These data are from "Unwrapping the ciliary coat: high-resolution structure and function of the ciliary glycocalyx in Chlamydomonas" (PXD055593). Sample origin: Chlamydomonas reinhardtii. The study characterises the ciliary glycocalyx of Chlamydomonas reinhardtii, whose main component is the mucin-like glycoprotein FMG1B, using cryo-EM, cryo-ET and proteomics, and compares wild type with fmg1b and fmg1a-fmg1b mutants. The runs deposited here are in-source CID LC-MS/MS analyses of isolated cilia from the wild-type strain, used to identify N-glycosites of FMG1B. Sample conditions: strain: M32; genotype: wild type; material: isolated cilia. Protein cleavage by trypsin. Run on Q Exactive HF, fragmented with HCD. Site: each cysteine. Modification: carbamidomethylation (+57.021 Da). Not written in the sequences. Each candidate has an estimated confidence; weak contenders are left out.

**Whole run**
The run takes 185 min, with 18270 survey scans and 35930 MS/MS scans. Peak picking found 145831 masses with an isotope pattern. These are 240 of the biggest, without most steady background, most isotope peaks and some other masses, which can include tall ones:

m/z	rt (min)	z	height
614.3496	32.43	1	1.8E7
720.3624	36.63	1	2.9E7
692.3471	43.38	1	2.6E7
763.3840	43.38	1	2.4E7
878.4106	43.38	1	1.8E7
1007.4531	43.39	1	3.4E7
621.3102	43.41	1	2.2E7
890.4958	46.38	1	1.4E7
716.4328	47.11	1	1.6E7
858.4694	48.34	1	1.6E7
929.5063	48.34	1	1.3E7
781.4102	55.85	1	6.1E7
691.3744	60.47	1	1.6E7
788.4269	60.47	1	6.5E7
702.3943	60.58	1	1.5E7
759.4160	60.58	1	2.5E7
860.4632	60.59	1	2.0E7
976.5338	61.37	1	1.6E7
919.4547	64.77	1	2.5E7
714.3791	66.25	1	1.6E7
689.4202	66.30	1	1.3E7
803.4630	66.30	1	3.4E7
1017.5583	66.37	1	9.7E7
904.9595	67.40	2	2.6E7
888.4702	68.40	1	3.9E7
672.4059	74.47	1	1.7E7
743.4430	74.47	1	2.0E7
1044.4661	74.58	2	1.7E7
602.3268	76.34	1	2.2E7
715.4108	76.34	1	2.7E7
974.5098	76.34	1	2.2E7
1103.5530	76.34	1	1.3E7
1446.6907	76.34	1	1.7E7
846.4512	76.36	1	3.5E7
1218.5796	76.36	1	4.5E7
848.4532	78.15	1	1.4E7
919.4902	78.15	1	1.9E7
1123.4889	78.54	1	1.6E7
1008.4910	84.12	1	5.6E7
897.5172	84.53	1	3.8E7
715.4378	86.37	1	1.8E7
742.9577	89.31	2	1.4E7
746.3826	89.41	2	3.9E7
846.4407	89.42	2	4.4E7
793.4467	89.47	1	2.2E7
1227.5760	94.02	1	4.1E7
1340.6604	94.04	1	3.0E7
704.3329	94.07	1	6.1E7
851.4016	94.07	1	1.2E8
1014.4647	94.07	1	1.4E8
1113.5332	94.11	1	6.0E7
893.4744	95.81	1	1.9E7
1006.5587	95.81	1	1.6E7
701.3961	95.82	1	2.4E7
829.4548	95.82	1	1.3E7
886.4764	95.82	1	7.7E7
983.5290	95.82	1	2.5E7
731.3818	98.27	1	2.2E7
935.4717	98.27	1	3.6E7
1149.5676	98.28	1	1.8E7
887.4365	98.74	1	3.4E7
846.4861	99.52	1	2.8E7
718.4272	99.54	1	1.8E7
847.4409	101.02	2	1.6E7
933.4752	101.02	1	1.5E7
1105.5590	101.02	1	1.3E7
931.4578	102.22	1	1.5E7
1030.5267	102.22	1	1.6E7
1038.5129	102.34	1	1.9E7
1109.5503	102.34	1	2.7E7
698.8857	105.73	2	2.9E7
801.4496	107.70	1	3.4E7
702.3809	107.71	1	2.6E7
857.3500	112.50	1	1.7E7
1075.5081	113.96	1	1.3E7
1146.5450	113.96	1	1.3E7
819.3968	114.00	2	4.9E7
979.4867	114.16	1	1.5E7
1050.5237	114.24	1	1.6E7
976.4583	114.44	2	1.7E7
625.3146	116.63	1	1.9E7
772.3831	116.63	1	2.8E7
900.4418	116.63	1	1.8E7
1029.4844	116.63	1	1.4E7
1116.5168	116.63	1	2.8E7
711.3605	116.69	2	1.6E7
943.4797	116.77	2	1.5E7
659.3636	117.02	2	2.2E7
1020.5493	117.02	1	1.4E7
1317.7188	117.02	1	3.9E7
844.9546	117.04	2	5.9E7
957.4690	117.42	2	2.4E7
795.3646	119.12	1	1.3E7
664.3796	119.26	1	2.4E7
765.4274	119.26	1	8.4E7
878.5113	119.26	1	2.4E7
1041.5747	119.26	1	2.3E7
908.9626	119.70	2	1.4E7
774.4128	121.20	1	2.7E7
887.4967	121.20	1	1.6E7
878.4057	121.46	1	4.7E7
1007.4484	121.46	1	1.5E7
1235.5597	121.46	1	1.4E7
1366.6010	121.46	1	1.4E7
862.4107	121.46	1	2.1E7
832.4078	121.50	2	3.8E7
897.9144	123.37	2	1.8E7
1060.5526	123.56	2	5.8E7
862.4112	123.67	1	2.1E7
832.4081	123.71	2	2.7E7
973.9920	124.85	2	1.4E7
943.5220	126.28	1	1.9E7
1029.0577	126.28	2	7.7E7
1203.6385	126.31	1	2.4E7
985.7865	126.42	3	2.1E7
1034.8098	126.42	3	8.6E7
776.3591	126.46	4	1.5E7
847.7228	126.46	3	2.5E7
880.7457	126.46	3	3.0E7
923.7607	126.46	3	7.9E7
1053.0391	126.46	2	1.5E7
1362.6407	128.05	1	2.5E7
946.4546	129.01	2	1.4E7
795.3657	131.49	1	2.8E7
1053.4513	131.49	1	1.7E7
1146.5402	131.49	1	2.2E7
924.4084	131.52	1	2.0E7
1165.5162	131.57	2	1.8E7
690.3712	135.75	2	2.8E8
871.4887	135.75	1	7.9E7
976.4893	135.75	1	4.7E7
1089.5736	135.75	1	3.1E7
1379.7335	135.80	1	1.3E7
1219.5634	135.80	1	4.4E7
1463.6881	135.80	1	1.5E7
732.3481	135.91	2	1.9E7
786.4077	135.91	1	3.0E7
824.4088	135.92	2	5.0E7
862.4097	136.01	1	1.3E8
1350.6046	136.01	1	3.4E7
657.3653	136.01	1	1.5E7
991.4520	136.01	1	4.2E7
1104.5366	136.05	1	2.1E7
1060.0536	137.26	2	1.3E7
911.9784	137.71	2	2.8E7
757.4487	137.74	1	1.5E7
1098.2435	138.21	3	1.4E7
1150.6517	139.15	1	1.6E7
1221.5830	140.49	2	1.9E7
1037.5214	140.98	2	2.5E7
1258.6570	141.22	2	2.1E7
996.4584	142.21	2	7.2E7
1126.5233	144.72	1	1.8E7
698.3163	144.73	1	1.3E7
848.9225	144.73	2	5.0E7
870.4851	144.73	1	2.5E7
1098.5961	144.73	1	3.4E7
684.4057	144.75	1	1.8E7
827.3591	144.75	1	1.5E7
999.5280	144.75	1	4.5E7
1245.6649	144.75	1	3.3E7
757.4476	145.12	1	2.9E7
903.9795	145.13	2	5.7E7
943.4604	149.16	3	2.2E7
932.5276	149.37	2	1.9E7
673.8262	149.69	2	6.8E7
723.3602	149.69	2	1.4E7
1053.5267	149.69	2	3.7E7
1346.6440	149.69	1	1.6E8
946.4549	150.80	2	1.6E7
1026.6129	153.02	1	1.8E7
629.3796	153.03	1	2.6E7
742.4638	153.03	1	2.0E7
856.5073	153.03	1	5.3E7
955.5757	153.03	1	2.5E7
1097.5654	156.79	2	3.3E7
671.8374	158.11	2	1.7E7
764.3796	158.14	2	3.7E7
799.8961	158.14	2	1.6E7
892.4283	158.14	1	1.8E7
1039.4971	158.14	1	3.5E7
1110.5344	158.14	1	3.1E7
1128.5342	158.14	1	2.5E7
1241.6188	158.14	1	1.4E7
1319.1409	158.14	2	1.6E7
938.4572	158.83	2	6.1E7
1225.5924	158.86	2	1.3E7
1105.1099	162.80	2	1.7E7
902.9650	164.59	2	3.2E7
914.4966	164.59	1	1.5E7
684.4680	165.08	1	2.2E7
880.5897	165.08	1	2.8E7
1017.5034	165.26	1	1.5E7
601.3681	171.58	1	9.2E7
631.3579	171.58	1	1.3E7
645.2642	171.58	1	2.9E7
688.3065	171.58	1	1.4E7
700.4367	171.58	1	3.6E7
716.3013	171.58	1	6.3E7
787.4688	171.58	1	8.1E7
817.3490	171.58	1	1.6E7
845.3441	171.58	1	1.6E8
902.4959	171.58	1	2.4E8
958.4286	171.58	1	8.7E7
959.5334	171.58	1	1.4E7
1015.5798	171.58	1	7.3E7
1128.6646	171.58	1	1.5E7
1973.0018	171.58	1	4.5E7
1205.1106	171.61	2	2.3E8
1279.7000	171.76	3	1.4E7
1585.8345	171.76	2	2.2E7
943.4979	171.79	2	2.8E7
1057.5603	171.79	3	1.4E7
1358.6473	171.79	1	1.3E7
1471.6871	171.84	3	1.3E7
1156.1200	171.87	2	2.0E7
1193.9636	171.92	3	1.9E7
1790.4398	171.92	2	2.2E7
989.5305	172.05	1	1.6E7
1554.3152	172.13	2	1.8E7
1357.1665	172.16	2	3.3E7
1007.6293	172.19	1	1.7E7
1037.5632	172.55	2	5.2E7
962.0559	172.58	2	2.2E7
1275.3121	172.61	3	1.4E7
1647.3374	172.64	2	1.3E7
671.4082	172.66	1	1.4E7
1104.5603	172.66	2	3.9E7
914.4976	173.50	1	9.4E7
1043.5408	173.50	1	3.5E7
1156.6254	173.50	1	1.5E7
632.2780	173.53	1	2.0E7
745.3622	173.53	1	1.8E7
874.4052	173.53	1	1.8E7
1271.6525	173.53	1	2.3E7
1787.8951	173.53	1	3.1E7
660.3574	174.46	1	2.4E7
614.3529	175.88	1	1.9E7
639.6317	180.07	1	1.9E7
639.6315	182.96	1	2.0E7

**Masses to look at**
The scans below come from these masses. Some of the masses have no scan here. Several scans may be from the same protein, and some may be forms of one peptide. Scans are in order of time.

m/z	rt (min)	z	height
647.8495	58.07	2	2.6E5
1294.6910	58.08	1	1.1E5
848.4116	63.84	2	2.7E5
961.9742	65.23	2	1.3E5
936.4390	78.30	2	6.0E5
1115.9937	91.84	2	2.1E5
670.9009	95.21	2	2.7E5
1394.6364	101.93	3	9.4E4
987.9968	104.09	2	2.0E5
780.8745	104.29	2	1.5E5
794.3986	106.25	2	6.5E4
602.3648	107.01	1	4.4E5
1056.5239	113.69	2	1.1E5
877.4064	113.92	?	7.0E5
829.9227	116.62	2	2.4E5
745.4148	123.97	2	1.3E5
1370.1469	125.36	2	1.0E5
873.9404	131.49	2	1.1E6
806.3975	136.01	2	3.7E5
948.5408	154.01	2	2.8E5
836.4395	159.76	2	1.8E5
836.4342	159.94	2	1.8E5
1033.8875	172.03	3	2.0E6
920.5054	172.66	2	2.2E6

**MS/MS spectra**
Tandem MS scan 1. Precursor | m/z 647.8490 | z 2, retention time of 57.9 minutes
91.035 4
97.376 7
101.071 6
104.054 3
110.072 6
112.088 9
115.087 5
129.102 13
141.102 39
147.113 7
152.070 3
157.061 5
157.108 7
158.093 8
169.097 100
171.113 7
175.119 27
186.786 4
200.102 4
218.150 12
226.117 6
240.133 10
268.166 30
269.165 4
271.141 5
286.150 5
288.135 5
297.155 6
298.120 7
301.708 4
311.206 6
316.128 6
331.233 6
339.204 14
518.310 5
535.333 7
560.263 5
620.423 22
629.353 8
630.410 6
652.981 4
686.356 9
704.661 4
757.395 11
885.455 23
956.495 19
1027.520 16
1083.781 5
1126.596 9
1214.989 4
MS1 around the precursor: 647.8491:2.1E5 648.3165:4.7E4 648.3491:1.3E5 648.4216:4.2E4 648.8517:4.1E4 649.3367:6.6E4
Interpreted peaks: 175.12 y1 +R, 686.36 y8, 757.40 y9 +A, 885.46 y11 +GA, 956.50 y12 +A, 1027.52 y13 +A, 1126.60 y14 +V, 169.10 b2 +PA, 268.17 b3 +V, 339.20 b4 +A, 157.11 y1-18, 158.09 y1-17, 286.15 y3-17, 141.10 a2, 311.21 a4, 171.11 AV internal, 200.10 AAG internal, 226.12 GPA internal, 271.14 AAGA internal, 297.16 PAGA internal, 112.09 R-17 immonium
Call: PAVAAGAAGTGPAGAR (probable, 90%)
Source protein: Central pair complex 1 (CPC1, Q6J4H1)

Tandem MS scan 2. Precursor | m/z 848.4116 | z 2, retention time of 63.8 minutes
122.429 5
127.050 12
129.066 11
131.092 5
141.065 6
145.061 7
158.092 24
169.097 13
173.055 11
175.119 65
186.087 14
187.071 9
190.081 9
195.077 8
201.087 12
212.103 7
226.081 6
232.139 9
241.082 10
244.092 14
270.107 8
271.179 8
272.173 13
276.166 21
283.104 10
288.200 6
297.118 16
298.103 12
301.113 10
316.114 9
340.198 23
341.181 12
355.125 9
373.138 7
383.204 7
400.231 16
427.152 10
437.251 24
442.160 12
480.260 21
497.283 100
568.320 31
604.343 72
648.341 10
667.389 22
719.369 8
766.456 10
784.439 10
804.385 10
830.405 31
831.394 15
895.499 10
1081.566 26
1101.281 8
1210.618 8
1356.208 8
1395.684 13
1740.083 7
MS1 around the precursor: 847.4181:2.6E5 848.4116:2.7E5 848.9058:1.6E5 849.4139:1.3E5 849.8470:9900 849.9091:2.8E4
Interpreted peaks: 175.12 y1 +R, 232.14 y2 +G, 400.23 y4 +PA, 497.28 y5 +P, 568.32 y6 +A, 667.39 y7 +V, 766.46 y8 +V, 895.50 y9 +E, 1081.57 y11 +GE, 1395.68 y14 +GQE, 173.06 b2 +GD, 301.11 b3 +Q, 158.09 y1-17, 383.20 y4-17, 480.26 y5-17, 283.10 b3-18, 145.06 a2, 129.07 AG internal, 169.10 AP internal, 186.09 QG internal, 187.07 EG internal, 244.09 DQ internal, 298.10 EGE-18 internal, 316.11 EGE internal
Call: GDQGQEGEEVVAPPAGR (probable, 90%)
Source protein: Central pair complex 1 (CPC1, Q6J4H1)

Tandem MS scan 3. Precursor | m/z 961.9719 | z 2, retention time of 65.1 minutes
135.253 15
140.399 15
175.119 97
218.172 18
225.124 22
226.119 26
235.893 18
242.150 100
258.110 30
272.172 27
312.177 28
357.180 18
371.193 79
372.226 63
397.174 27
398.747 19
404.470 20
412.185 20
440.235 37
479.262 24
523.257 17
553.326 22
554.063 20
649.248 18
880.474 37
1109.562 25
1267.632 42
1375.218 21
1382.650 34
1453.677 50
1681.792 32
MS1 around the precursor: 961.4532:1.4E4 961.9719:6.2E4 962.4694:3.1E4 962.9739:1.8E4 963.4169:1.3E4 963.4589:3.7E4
Interpreted peaks: 175.12 y1 +R, 312.18 y2 +H, 440.24 y3 +Q, 553.33 y4 +I, 880.47 y7 +AQQ, 1109.56 y9 +ND, 1267.63 y11 +AS, 1382.65 y12 +D, 1453.68 y13 +A, 1681.79 y15 +EV, 242.15 b2 +LQ, 371.19 b3 +E, 225.12 b2-17, 258.11 QE internal, 357.18 QEV internal
Call: LQEVADASNDAQQIQHR (confident, 99%)
Source protein: Central pair complex 1 (CPC1, Q6J4H1)

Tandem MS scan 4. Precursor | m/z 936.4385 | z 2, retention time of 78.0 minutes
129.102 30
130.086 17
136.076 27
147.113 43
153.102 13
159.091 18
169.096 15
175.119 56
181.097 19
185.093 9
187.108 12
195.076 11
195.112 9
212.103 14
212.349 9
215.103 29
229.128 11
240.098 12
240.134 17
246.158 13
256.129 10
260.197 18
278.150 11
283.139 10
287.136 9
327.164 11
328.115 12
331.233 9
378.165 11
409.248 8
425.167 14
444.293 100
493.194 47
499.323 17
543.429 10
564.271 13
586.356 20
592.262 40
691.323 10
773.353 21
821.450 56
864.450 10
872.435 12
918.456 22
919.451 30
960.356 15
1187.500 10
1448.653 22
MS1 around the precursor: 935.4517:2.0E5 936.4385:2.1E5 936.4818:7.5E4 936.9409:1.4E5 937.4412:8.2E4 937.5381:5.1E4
Interpreted peaks: 147.11 y1 +K, 260.20 y2 +L, 331.23 y3 +A, 499.32 y5 +PA, 586.36 y6 +S, 864.45 y8 +YD, 1448.65 y13, 773.35 y14^2+ +P, 327.16 b4, 129.10 y1-18, 130.09 y1-17, 212.10 b3-18, 240.13 PAA internal, 256.13 GTP internal, 328.12 PDD internal, 425.17 PPDD internal, 136.08 Y immonium
Call: AGTPPPDDEQYDSPAALK (probable, 90%)
Source protein: Central pair complex 1 (CPC1, Q6J4H1)

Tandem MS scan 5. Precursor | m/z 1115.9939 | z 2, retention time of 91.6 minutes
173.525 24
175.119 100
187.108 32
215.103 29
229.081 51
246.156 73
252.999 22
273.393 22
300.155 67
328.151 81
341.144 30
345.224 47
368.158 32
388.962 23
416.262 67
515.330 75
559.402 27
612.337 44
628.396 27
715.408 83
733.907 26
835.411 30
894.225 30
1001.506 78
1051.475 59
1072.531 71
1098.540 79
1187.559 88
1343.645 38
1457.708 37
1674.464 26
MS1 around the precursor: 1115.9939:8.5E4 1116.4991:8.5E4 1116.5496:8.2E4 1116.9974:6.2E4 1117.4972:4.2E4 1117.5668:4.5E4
Interpreted peaks: 175.12 y1 +R, 246.16 y2 +A, 345.22 y3 +V, 416.26 y4 +A, 515.33 y5 +V, 715.41 y7 +AE, 1001.51 y11, 1072.53 y12 +A, 1187.56 y13 +D, 1343.65 y15 +GV, 1457.71 y17 +GG, 229.08 b2 +(ac)-AD, 328.15 b3 +V, 300.16 a3, 187.11 DV-28 internal, 215.10 DV internal
Call: (ac)-ADVEDDSGGGVDAGGGDAEVAVAR (confident, 99%)
Source protein: Uncharacterized protein (CHLRE_15g639100v5, A0A2K3CWR1)

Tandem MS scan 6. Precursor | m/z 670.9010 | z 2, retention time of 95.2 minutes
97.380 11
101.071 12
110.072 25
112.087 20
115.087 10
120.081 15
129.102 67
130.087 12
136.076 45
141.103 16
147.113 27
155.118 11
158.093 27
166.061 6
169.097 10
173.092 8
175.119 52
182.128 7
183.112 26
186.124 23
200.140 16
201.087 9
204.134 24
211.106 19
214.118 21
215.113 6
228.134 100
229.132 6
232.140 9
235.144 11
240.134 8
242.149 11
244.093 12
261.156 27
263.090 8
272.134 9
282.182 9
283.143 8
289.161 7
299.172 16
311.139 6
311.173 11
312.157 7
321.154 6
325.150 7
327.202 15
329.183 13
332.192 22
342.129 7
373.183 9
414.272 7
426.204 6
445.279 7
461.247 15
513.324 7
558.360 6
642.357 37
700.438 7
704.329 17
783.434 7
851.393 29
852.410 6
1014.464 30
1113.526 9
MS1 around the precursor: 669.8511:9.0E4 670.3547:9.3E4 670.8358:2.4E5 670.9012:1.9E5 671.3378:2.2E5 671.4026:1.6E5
Interpreted peaks: 147.11 y1 +K, 204.13 y2 +G, 261.16 y3 +G, 332.19 y4 +A, 445.28 y5 +L, 558.36 y6 +L, 700.44 y8 +AA, 200.14 b2 +KA, 329.18 b3 +E, 783.43 b8, 129.10 y1-18, 130.09 y1-17, 186.12 y2-18, 182.13 b2-18, 183.11 b2-17, 311.17 b3-18, 312.16 b3-17, 214.12 AAA internal, 242.15 LAG internal, 299.17 LAGG internal, 101.07 Q immonium
Call: KAEIQAAALLAGGK (confident, 99%)
Source protein: Central pair complex 1 (CPC1, Q6J4H1)
Further peaks fit a co-eluting peptide: INVYFNEATGGR, 2+, precursor 670.84. Ions: 175.12 y1, 228.13 b2, 232.14 y2, 289.16 y3, 327.20 b3, 461.25 y5, 704.33 y7, 1014.46 y9, 1113.53 y10

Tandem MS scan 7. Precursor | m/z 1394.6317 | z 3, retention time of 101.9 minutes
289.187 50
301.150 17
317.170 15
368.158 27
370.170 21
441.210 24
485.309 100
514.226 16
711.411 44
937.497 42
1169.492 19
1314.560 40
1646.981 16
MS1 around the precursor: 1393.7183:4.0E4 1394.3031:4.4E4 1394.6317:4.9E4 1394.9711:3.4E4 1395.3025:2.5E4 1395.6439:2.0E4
Interpreted peaks: 289.19 y3 +AAK, 485.31 y5 +PV, 711.41 y7 +PE, 937.50 y9 +PE, 370.17 b5-18, 441.21 b6-18, 301.15 ASAA internal, 514.23 QEQQ internal
Call: SASAAAAYEPPAEEEEEQEQQQQQQLEQDPEPEPVAAK at M+2 (unlikely, 15%); alternatively SASAAAAYEPPAEEEEEQEQQQQQQ(deam)LEQDPEPEPVAAK at M+1 (unlikely, 5%); alternatively SASAAAAYEPPAEEEEEQEQQQQQ(deam)QLEQDPEPEPVAAK at M+1 (unlikely, 5%); alternatively SASAAAAYEPPAEEEEEQEQQQQ(deam)QQLEQDPEPEPVAAK at M+1 (unlikely, 5%)
Either deamidation, or the instrument picked a heavier isotope.
Source protein: Uncharacterized protein (CHLRE_15g639100v5, A0A2K3CWR1), if the peptide is right

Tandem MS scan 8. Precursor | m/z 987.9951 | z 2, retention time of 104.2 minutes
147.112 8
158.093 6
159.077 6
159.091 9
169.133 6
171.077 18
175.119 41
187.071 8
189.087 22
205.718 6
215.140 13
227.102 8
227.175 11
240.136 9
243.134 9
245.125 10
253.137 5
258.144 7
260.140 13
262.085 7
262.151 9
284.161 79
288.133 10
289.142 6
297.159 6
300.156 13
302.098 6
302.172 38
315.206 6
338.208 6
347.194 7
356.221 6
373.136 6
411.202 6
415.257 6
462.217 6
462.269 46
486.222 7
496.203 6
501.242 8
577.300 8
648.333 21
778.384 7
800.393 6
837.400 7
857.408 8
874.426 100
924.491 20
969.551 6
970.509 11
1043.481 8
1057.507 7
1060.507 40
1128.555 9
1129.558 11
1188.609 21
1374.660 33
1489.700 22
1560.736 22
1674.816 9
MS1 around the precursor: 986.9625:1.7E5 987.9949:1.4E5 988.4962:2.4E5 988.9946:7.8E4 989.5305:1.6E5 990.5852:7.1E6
Interpreted peaks: 175.12 y1 +R, 262.15 y2 +S, 462.27 y4 +TV, 577.30 y5 +D, 648.33 y6 +A, 874.43 y8 +PE, 1060.51 y9 +W, 1188.61 y10 +K, 1374.66 y12 +GE, 1489.70 y13 +D, 1560.74 y14 +A, 837.40 y15^2+ +L, 189.09 b2 +ST, 302.17 b3 +L, 415.26 b4 +L, 857.41 b16^2+, 158.09 y1-17, 245.13 y2-17, 1043.48 y9-17, 171.08 b2-18, 284.16 b3-18, 159.08 AD-28 internal, 187.07 AD internal, 215.14 TL internal, 227.10 PE internal, 227.18 LL internal, 240.14 EK-18 internal, 258.14 EK internal, 300.16 LAD internal, 302.10 DGE internal, 373.14 ADGE internal, 159.09 W immonium
Call: STLLADGEKWPEADTVSR (confident, 99%)
Source protein: Central pair complex 1 (CPC1, Q6J4H1)

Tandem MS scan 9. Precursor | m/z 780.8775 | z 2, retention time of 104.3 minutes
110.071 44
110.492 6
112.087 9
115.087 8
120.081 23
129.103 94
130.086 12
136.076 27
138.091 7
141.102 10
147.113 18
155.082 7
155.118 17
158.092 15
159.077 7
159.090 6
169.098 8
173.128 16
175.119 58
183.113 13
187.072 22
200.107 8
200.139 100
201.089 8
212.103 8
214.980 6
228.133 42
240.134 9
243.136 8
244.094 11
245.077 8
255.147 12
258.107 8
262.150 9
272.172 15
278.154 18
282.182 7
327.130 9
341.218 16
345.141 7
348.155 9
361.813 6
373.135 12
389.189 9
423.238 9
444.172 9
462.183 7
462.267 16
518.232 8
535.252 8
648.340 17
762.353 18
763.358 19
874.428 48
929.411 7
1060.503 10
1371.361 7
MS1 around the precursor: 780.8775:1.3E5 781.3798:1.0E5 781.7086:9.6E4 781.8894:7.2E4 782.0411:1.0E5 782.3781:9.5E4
Compared with scan 8, the neutral mass is about 414.24 Da lighter. The peaks in common include scan 8's y1, y2, y4, y6, y8 and y9.
Interpreted peaks: 175.12 y1 +R, 262.15 y2 +S, 462.27 y4 +TV, 648.34 y6 +AD, 389.19 y7^2+ +E, 874.43 y8 +P, 1060.50 y9 +W, 187.07 b2 +AD, 244.09 b3 +G, 373.14 b4 +E, 158.09 y1-17, 159.08 a2, 345.14 a4, 112.09 R-17 immonium, 159.09 W immonium
Call: ADGEKWPEADTVSR (confident, 99%)
Source protein: Central pair complex 1 (CPC1, Q6J4H1)

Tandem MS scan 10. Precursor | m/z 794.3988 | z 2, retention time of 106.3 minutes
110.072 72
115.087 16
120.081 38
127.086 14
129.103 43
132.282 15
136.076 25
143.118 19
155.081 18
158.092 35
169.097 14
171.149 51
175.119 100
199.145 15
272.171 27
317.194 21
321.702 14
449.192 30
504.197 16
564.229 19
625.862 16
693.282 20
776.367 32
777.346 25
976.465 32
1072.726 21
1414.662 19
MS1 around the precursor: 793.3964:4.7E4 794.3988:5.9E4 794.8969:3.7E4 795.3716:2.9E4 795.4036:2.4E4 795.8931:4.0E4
Interpreted peaks: 175.12 y1 +R, 449.19 y4 +GCG, 564.23 y5 +D, 976.47 y9, 199.15 b2 +VV, 158.09 y1-17, 171.15 a2
Call: VVEGLNGELLDGCGR (likely, 75%)
Source protein: Central pair complex 1 (CPC1, Q6J4H1), if the peptide is right

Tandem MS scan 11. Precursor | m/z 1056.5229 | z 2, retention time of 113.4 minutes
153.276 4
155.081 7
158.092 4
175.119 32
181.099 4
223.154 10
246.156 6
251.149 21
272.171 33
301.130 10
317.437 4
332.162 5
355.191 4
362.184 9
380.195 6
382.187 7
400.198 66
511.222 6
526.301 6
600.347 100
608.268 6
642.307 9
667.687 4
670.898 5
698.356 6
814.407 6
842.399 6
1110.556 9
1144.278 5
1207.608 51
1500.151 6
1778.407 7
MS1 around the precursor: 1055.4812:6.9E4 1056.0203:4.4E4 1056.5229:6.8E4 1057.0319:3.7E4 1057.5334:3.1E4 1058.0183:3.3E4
Interpreted peaks: 175.12 y1 +R, 246.16 y2 +A, 600.35 y6, 1110.56 y11, 1207.61 y12 +P, 400.20 b3 +VYH, 158.09 y1-17, 382.19 b3-18, 155.08 PG internal, 223.15 HL-28 internal, 251.15 HL internal, 301.13 YH internal, 362.18 HLE-18 internal, 380.20 HLE internal, 608.27 PPPSND internal
Call: VYHLEFDPPPSNDPGLSAR at M+1 (probable, 90%)
Source protein: Central pair complex 1 (CPC1, Q6J4H1)

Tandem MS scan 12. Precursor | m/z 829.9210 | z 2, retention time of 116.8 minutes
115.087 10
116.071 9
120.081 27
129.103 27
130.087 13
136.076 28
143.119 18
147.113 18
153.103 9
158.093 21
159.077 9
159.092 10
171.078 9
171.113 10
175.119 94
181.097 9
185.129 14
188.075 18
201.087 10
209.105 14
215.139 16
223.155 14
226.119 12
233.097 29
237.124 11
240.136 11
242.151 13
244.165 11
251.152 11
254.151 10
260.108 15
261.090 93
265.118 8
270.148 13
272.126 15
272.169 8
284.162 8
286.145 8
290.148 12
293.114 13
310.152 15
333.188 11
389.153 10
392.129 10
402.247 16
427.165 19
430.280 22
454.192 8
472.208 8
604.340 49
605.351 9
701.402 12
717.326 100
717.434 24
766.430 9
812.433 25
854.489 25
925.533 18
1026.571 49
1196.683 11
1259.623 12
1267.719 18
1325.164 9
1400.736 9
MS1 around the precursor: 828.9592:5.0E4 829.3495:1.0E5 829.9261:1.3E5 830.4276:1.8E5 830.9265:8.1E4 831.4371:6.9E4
Interpreted peaks: 175.12 y1 +R, 333.19 y3 +TG, 604.34 y6 +GTI, 717.43 y7 +I, 854.49 y8 +H, 925.53 y9 +A, 1026.57 y10 +T, 1196.68 y12 +GI, 1267.72 y13 +A, 261.09 b2 +ME, 392.13 b3 +M, 158.09 y1-17, 233.10 a2, 242.15 AGI internal, 260.11 MAG internal, 310.15 TAH internal
Call: MEMAGITAHIGTITGR (confident, 99%)
Source protein: Uncharacterized protein (CHLRE_03g200950v5, A8IXN7)

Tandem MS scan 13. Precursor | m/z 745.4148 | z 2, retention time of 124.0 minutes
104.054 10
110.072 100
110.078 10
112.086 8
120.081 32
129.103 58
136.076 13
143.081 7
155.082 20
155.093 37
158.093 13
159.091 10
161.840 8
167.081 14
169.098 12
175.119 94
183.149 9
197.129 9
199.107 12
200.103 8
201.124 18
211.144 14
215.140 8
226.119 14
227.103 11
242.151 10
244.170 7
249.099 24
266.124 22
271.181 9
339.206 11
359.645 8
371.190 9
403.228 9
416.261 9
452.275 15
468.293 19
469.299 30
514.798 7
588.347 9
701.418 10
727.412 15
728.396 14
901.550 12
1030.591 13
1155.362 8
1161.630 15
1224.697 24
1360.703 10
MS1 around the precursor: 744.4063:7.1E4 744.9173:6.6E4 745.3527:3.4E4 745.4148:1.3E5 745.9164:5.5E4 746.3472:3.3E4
Interpreted peaks: 175.12 y1 +R, 416.26 y3 +LQ, 588.35 y5 +TA, 901.55 y8 +SLL, 1030.59 y9 +E, 1161.63 y10 +M, 158.09 y1-17, 104.05 M immonium, 112.09 R-17 immonium
Call: KAQMESLLTALQR at M+1 (probable, 95%)
Source protein: Central pair complex 1 (CPC1, Q6J4H1)

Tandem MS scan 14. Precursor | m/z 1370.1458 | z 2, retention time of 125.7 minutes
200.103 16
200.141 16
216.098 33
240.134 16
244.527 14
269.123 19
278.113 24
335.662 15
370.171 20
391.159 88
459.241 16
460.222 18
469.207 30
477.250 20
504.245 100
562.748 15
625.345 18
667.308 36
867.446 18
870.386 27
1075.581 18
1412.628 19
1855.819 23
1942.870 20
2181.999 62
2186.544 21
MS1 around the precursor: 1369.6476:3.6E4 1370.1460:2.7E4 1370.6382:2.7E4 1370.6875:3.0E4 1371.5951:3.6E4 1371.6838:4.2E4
Interpreted peaks: 870.39 y8, 1412.63 y13, 1855.82 y18, 1942.87 y19 +S, 2182.00 y22 +PAA, 216.10 b2 +NT, 269.12 b3-18, 469.21 b6-17, 200.10 AGA internal, 240.13 AAP internal
Call: NTAGAAAPAASGEASVTAEQLMYSAGGER at M+1 (possible, 60%)
Source protein: Central pair complex 1 (CPC1, Q6J4H1), if the peptide is right

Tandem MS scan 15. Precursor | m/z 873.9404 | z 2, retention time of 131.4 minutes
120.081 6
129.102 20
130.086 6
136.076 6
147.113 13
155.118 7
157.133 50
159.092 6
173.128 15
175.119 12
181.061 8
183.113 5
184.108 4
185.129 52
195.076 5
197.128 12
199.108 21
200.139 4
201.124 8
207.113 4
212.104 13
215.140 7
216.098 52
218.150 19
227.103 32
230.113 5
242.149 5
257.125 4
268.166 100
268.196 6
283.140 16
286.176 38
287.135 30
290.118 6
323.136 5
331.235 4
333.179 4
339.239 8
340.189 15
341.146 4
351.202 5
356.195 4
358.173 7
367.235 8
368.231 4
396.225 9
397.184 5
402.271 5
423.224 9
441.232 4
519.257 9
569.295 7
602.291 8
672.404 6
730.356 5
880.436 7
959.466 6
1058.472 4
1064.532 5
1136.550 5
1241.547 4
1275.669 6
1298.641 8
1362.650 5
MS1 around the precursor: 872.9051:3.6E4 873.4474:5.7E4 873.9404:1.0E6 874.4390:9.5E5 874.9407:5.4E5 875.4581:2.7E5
Interpreted peaks: 147.11 y1 +K, 218.15 y2 +A, 331.24 y3 +L, 402.27 y4 +A, 880.44 y8, 216.10 b2 +SQ, 287.14 b3 +A, 358.17 b4 +A, 129.10 y1-18, 130.09 y1-17, 200.14 y2-18, 201.12 y2-17, 341.15 b4-17, 257.13 AAN internal, 283.14 ANP internal, 290.12 SMA internal, 396.23 PNAI internal, 397.18 ANPN internal
Call: SQAANPNAIMESMALAK (probable, 90%)
Source protein: Central pair complex 1 (CPC1, Q6J4H1)

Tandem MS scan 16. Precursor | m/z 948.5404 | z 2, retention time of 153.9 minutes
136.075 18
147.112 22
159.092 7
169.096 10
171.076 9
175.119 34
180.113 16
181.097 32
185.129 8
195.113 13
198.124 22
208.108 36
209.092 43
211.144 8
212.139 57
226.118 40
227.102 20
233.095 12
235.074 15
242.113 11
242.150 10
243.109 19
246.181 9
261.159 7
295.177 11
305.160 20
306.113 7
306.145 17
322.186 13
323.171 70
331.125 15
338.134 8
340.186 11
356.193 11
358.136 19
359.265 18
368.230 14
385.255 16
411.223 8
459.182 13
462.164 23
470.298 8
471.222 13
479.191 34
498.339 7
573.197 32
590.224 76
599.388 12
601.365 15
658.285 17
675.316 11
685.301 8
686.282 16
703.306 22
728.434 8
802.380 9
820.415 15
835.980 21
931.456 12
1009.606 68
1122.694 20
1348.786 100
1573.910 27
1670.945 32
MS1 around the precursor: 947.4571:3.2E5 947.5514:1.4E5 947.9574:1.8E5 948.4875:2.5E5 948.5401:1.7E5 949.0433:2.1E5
Interpreted peaks: 175.12 y1 +R, 385.26 y3 +PL, 498.34 y4 +L, 599.39 y5 +T, 728.43 y6 +E, 1009.61 y9 +PAI, 1122.69 y10 +L, 1348.79 y12 +PE, 1573.91 y14 +PQ, 1670.95 y15 +P, 835.98 y15^2+, 226.12 b2 +QP, 323.17 b3 +P, 368.23 y3-17, 208.11 b2-18, 209.09 b2-17, 305.16 b3-18, 306.15 b3-17, 198.12 a2, 295.18 a3, 169.10 PA internal, 185.13 AI internal, 195.11 PP internal, 211.14 LP internal, 227.10 PE internal, 340.19 PEL internal, 411.22 ELPA internal
Call: QPPPQPELPAIETLPLR (confident, 99%)
Source protein: Central pair complex 1 (CPC1, Q6J4H1)

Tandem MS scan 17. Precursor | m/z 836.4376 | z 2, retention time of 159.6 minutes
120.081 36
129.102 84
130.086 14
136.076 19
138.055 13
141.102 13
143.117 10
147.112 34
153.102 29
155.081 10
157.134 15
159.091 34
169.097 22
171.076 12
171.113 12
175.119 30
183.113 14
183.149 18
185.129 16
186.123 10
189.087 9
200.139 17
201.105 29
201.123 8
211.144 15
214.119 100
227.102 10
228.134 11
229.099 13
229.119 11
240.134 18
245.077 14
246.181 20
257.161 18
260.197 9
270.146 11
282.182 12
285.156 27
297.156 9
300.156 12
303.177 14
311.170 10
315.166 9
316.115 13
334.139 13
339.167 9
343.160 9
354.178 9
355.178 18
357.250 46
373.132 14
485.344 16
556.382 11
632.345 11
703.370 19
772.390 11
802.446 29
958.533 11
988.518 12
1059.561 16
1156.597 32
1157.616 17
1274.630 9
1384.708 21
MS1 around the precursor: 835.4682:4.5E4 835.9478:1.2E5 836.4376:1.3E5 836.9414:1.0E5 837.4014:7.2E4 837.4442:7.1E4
Interpreted peaks: 175.12 y1 +R, 303.18 y2 +Q, 632.35 y5 +SLE, 703.37 y6 +A, 802.45 y7 +V, 988.52 y8 +W, 1059.56 y9 +A, 1156.60 y10 +P, 1384.71 y12 +PM, 189.09 b2 +TS, 171.08 b2-18, 270.15 b3-18, 355.18 PAW internal, 159.09 W immonium
Call: TSVPMPAWVASLEQR (confident, 99%)
Source protein: Central pair complex 1 (CPC1, Q6J4H1)

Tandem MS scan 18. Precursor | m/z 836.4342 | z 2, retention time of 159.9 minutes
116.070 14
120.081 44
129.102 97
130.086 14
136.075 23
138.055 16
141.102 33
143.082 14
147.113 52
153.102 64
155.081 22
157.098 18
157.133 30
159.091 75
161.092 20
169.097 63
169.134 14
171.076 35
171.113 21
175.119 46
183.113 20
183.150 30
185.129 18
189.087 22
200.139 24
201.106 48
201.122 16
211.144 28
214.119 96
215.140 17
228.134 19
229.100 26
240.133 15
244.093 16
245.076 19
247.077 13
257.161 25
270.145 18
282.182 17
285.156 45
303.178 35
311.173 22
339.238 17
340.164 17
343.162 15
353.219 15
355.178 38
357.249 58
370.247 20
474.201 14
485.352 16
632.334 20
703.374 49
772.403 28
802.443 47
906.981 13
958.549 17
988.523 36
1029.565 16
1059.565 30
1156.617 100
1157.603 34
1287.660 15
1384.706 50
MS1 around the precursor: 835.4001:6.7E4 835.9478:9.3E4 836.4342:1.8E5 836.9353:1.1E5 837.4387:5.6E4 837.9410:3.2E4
The same precursor as scan 17 and at about the same time. The peaks in common include that scan's y2, y5, y6, y7, y8, y9, y10 and y12.
Interpreted peaks: 175.12 y1 +R, 303.18 y2 +Q, 632.33 y5 +SLE, 703.37 y6 +A, 802.44 y7 +V, 988.52 y8 +W, 1059.57 y9 +A, 1156.62 y10 +P, 1287.66 y11 +M, 1384.71 y12 +P, 189.09 b2 +TS, 171.08 b2-18, 270.15 b3-18, 161.09 a2, 355.18 PAW internal, 159.09 W immonium
Call: TSVPMPAWVASLEQR (confident, 99%)
Source protein: Central pair complex 1 (CPC1, Q6J4H1)

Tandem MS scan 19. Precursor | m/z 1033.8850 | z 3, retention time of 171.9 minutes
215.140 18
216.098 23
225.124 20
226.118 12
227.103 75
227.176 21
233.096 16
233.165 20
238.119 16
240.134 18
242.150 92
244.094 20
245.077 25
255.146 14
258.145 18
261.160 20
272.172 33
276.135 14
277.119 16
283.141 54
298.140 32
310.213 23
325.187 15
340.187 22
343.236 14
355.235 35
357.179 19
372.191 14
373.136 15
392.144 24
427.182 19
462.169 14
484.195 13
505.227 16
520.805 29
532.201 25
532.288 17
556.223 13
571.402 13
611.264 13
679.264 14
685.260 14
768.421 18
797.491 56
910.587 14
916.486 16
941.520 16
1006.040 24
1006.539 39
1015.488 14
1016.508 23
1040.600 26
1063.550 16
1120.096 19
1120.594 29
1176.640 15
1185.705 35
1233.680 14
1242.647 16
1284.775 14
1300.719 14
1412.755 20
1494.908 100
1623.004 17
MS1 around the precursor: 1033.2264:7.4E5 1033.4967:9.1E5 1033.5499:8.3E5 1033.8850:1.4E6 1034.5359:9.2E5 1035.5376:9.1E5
Interpreted peaks: 272.17 y2 +PR, 532.29 y4 +PY, 1040.60 y9, 520.81 y9^2+, 1412.76 y12 +QED, 941.52 y17^2+, 1006.04 y18^2+ +E, 1063.55 y19^2+ +D, 1120.10 y20^2+ +L, 1176.64 y21^2+ +L, 242.15 b2 +LQ, 357.18 b3 +D, 255.15 y2-17, 768.42 y6-17, 225.12 b2-17, 240.13 GSL-18 internal, 258.15 GSL internal, 373.14 QDE internal, 392.14 DEF internal, 1006.54 y18^2+ 13C, 1120.59 y20^2+ 13C
Call: LQDEFLLLDEGSLLVQEDAALPRPYPR at M+2 (probable, 90%)
Source protein: Central pair complex 1 (CPC1, Q6J4H1)

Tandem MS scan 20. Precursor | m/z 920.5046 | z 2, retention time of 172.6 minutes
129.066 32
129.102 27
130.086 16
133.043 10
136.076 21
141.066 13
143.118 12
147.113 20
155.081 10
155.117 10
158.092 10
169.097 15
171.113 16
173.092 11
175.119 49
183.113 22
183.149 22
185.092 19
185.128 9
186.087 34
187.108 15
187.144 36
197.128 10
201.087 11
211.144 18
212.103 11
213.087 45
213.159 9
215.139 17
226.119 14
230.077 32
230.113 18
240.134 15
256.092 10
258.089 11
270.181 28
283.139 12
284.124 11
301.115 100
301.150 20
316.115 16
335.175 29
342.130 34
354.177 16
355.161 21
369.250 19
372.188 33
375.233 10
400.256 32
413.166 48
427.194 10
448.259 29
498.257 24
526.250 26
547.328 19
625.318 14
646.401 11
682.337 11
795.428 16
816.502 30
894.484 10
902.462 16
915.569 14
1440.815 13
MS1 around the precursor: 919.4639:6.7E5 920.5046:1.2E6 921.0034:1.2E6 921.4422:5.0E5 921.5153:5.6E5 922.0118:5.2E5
Interpreted peaks: 147.11 y1 +K, 335.18 y3 +GM, 448.26 y4 +L, 547.33 y5 +V, 646.40 y6 +V, 816.50 y8 +GL, 915.57 y9 +V, 1440.82 y14, 129.07 b2 +AG, 186.09 b3 +G, 301.12 b4 +D, 129.10 y1-18, 130.09 y1-17, 158.09 a3, 230.08 GGD internal, 270.18 LVG internal, 316.12 DEA internal, 342.13 PDE internal, 369.25 VGLV internal, 413.17 PDEA internal, 526.25 PDEAL internal, 625.32 PDEALV internal
Call: AGGDVPDEALVGLVVLGMK (confident, 99%)
Source protein: Central pair complex 1 (CPC1, Q6J4H1)

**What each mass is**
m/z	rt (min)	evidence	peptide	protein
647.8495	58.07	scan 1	PAVAAGAAGTGPAGAR	CPC1
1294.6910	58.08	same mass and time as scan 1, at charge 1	PAVAAGAAGTGPAGAR	CPC1
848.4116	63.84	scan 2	GDQGQEGEEVVAPPAGR	CPC1
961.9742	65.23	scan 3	LQEVADASNDAQQIQHR	CPC1
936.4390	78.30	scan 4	AGTPPPDDEQYDSPAALK	CPC1
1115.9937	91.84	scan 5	(ac)-ADVEDDSGGGVDAGGGDAEVAVAR	Uncharacterized protein (A0A2K3CWR1)
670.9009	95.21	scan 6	KAEIQAAALLAGGK	CPC1
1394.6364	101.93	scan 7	SASAAAAYEPPAEEEEEQEQQQQQQLEQDPEPEPVAAK at M+2 (only a guess)	Uncharacterized protein (A0A2K3CWR1), if the peptide is right
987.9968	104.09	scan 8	STLLADGEKWPEADTVSR	CPC1
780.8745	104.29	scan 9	ADGEKWPEADTVSR	CPC1
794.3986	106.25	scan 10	VVEGLNGELLDGCGR (uncertain)	CPC1, if the peptide is right
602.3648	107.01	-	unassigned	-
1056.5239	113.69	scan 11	VYHLEFDPPPSNDPGLSAR at M+1	CPC1
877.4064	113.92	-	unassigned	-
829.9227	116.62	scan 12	MEMAGITAHIGTITGR	Uncharacterized protein (A8IXN7)
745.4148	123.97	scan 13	KAQMESLLTALQR at M+1	CPC1
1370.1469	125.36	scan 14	NTAGAAAPAASGEASVTAEQLMYSAGGER at M+1 (uncertain)	CPC1, if the peptide is right
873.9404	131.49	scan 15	SQAANPNAIMESMALAK	CPC1
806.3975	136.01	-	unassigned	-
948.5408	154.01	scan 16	QPPPQPELPAIETLPLR	CPC1
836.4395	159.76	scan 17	TSVPMPAWVASLEQR	CPC1
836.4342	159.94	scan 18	TSVPMPAWVASLEQR	CPC1
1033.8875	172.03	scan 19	LQDEFLLLDEGSLLVQEDAALPRPYPR at M+2	CPC1
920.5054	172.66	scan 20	AGGDVPDEALVGLVVLGMK	CPC1

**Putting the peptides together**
- Scans 1, 2, 3, 4, 6, 8, 9, 11, 13, 15, 16, 17, 18, 19 and 20: 14 peptides of Central pair complex 1 (CPC1, Q6J4H1). These scans cover residues 158-174, 287-303, 368-380, 579-595, 700-718, 851-886, 981-994, 1356-1370, 1518-1544, 1713-1748 and 1847-1862 of its 1929 residues. Scans 10 and 14 may belong here too.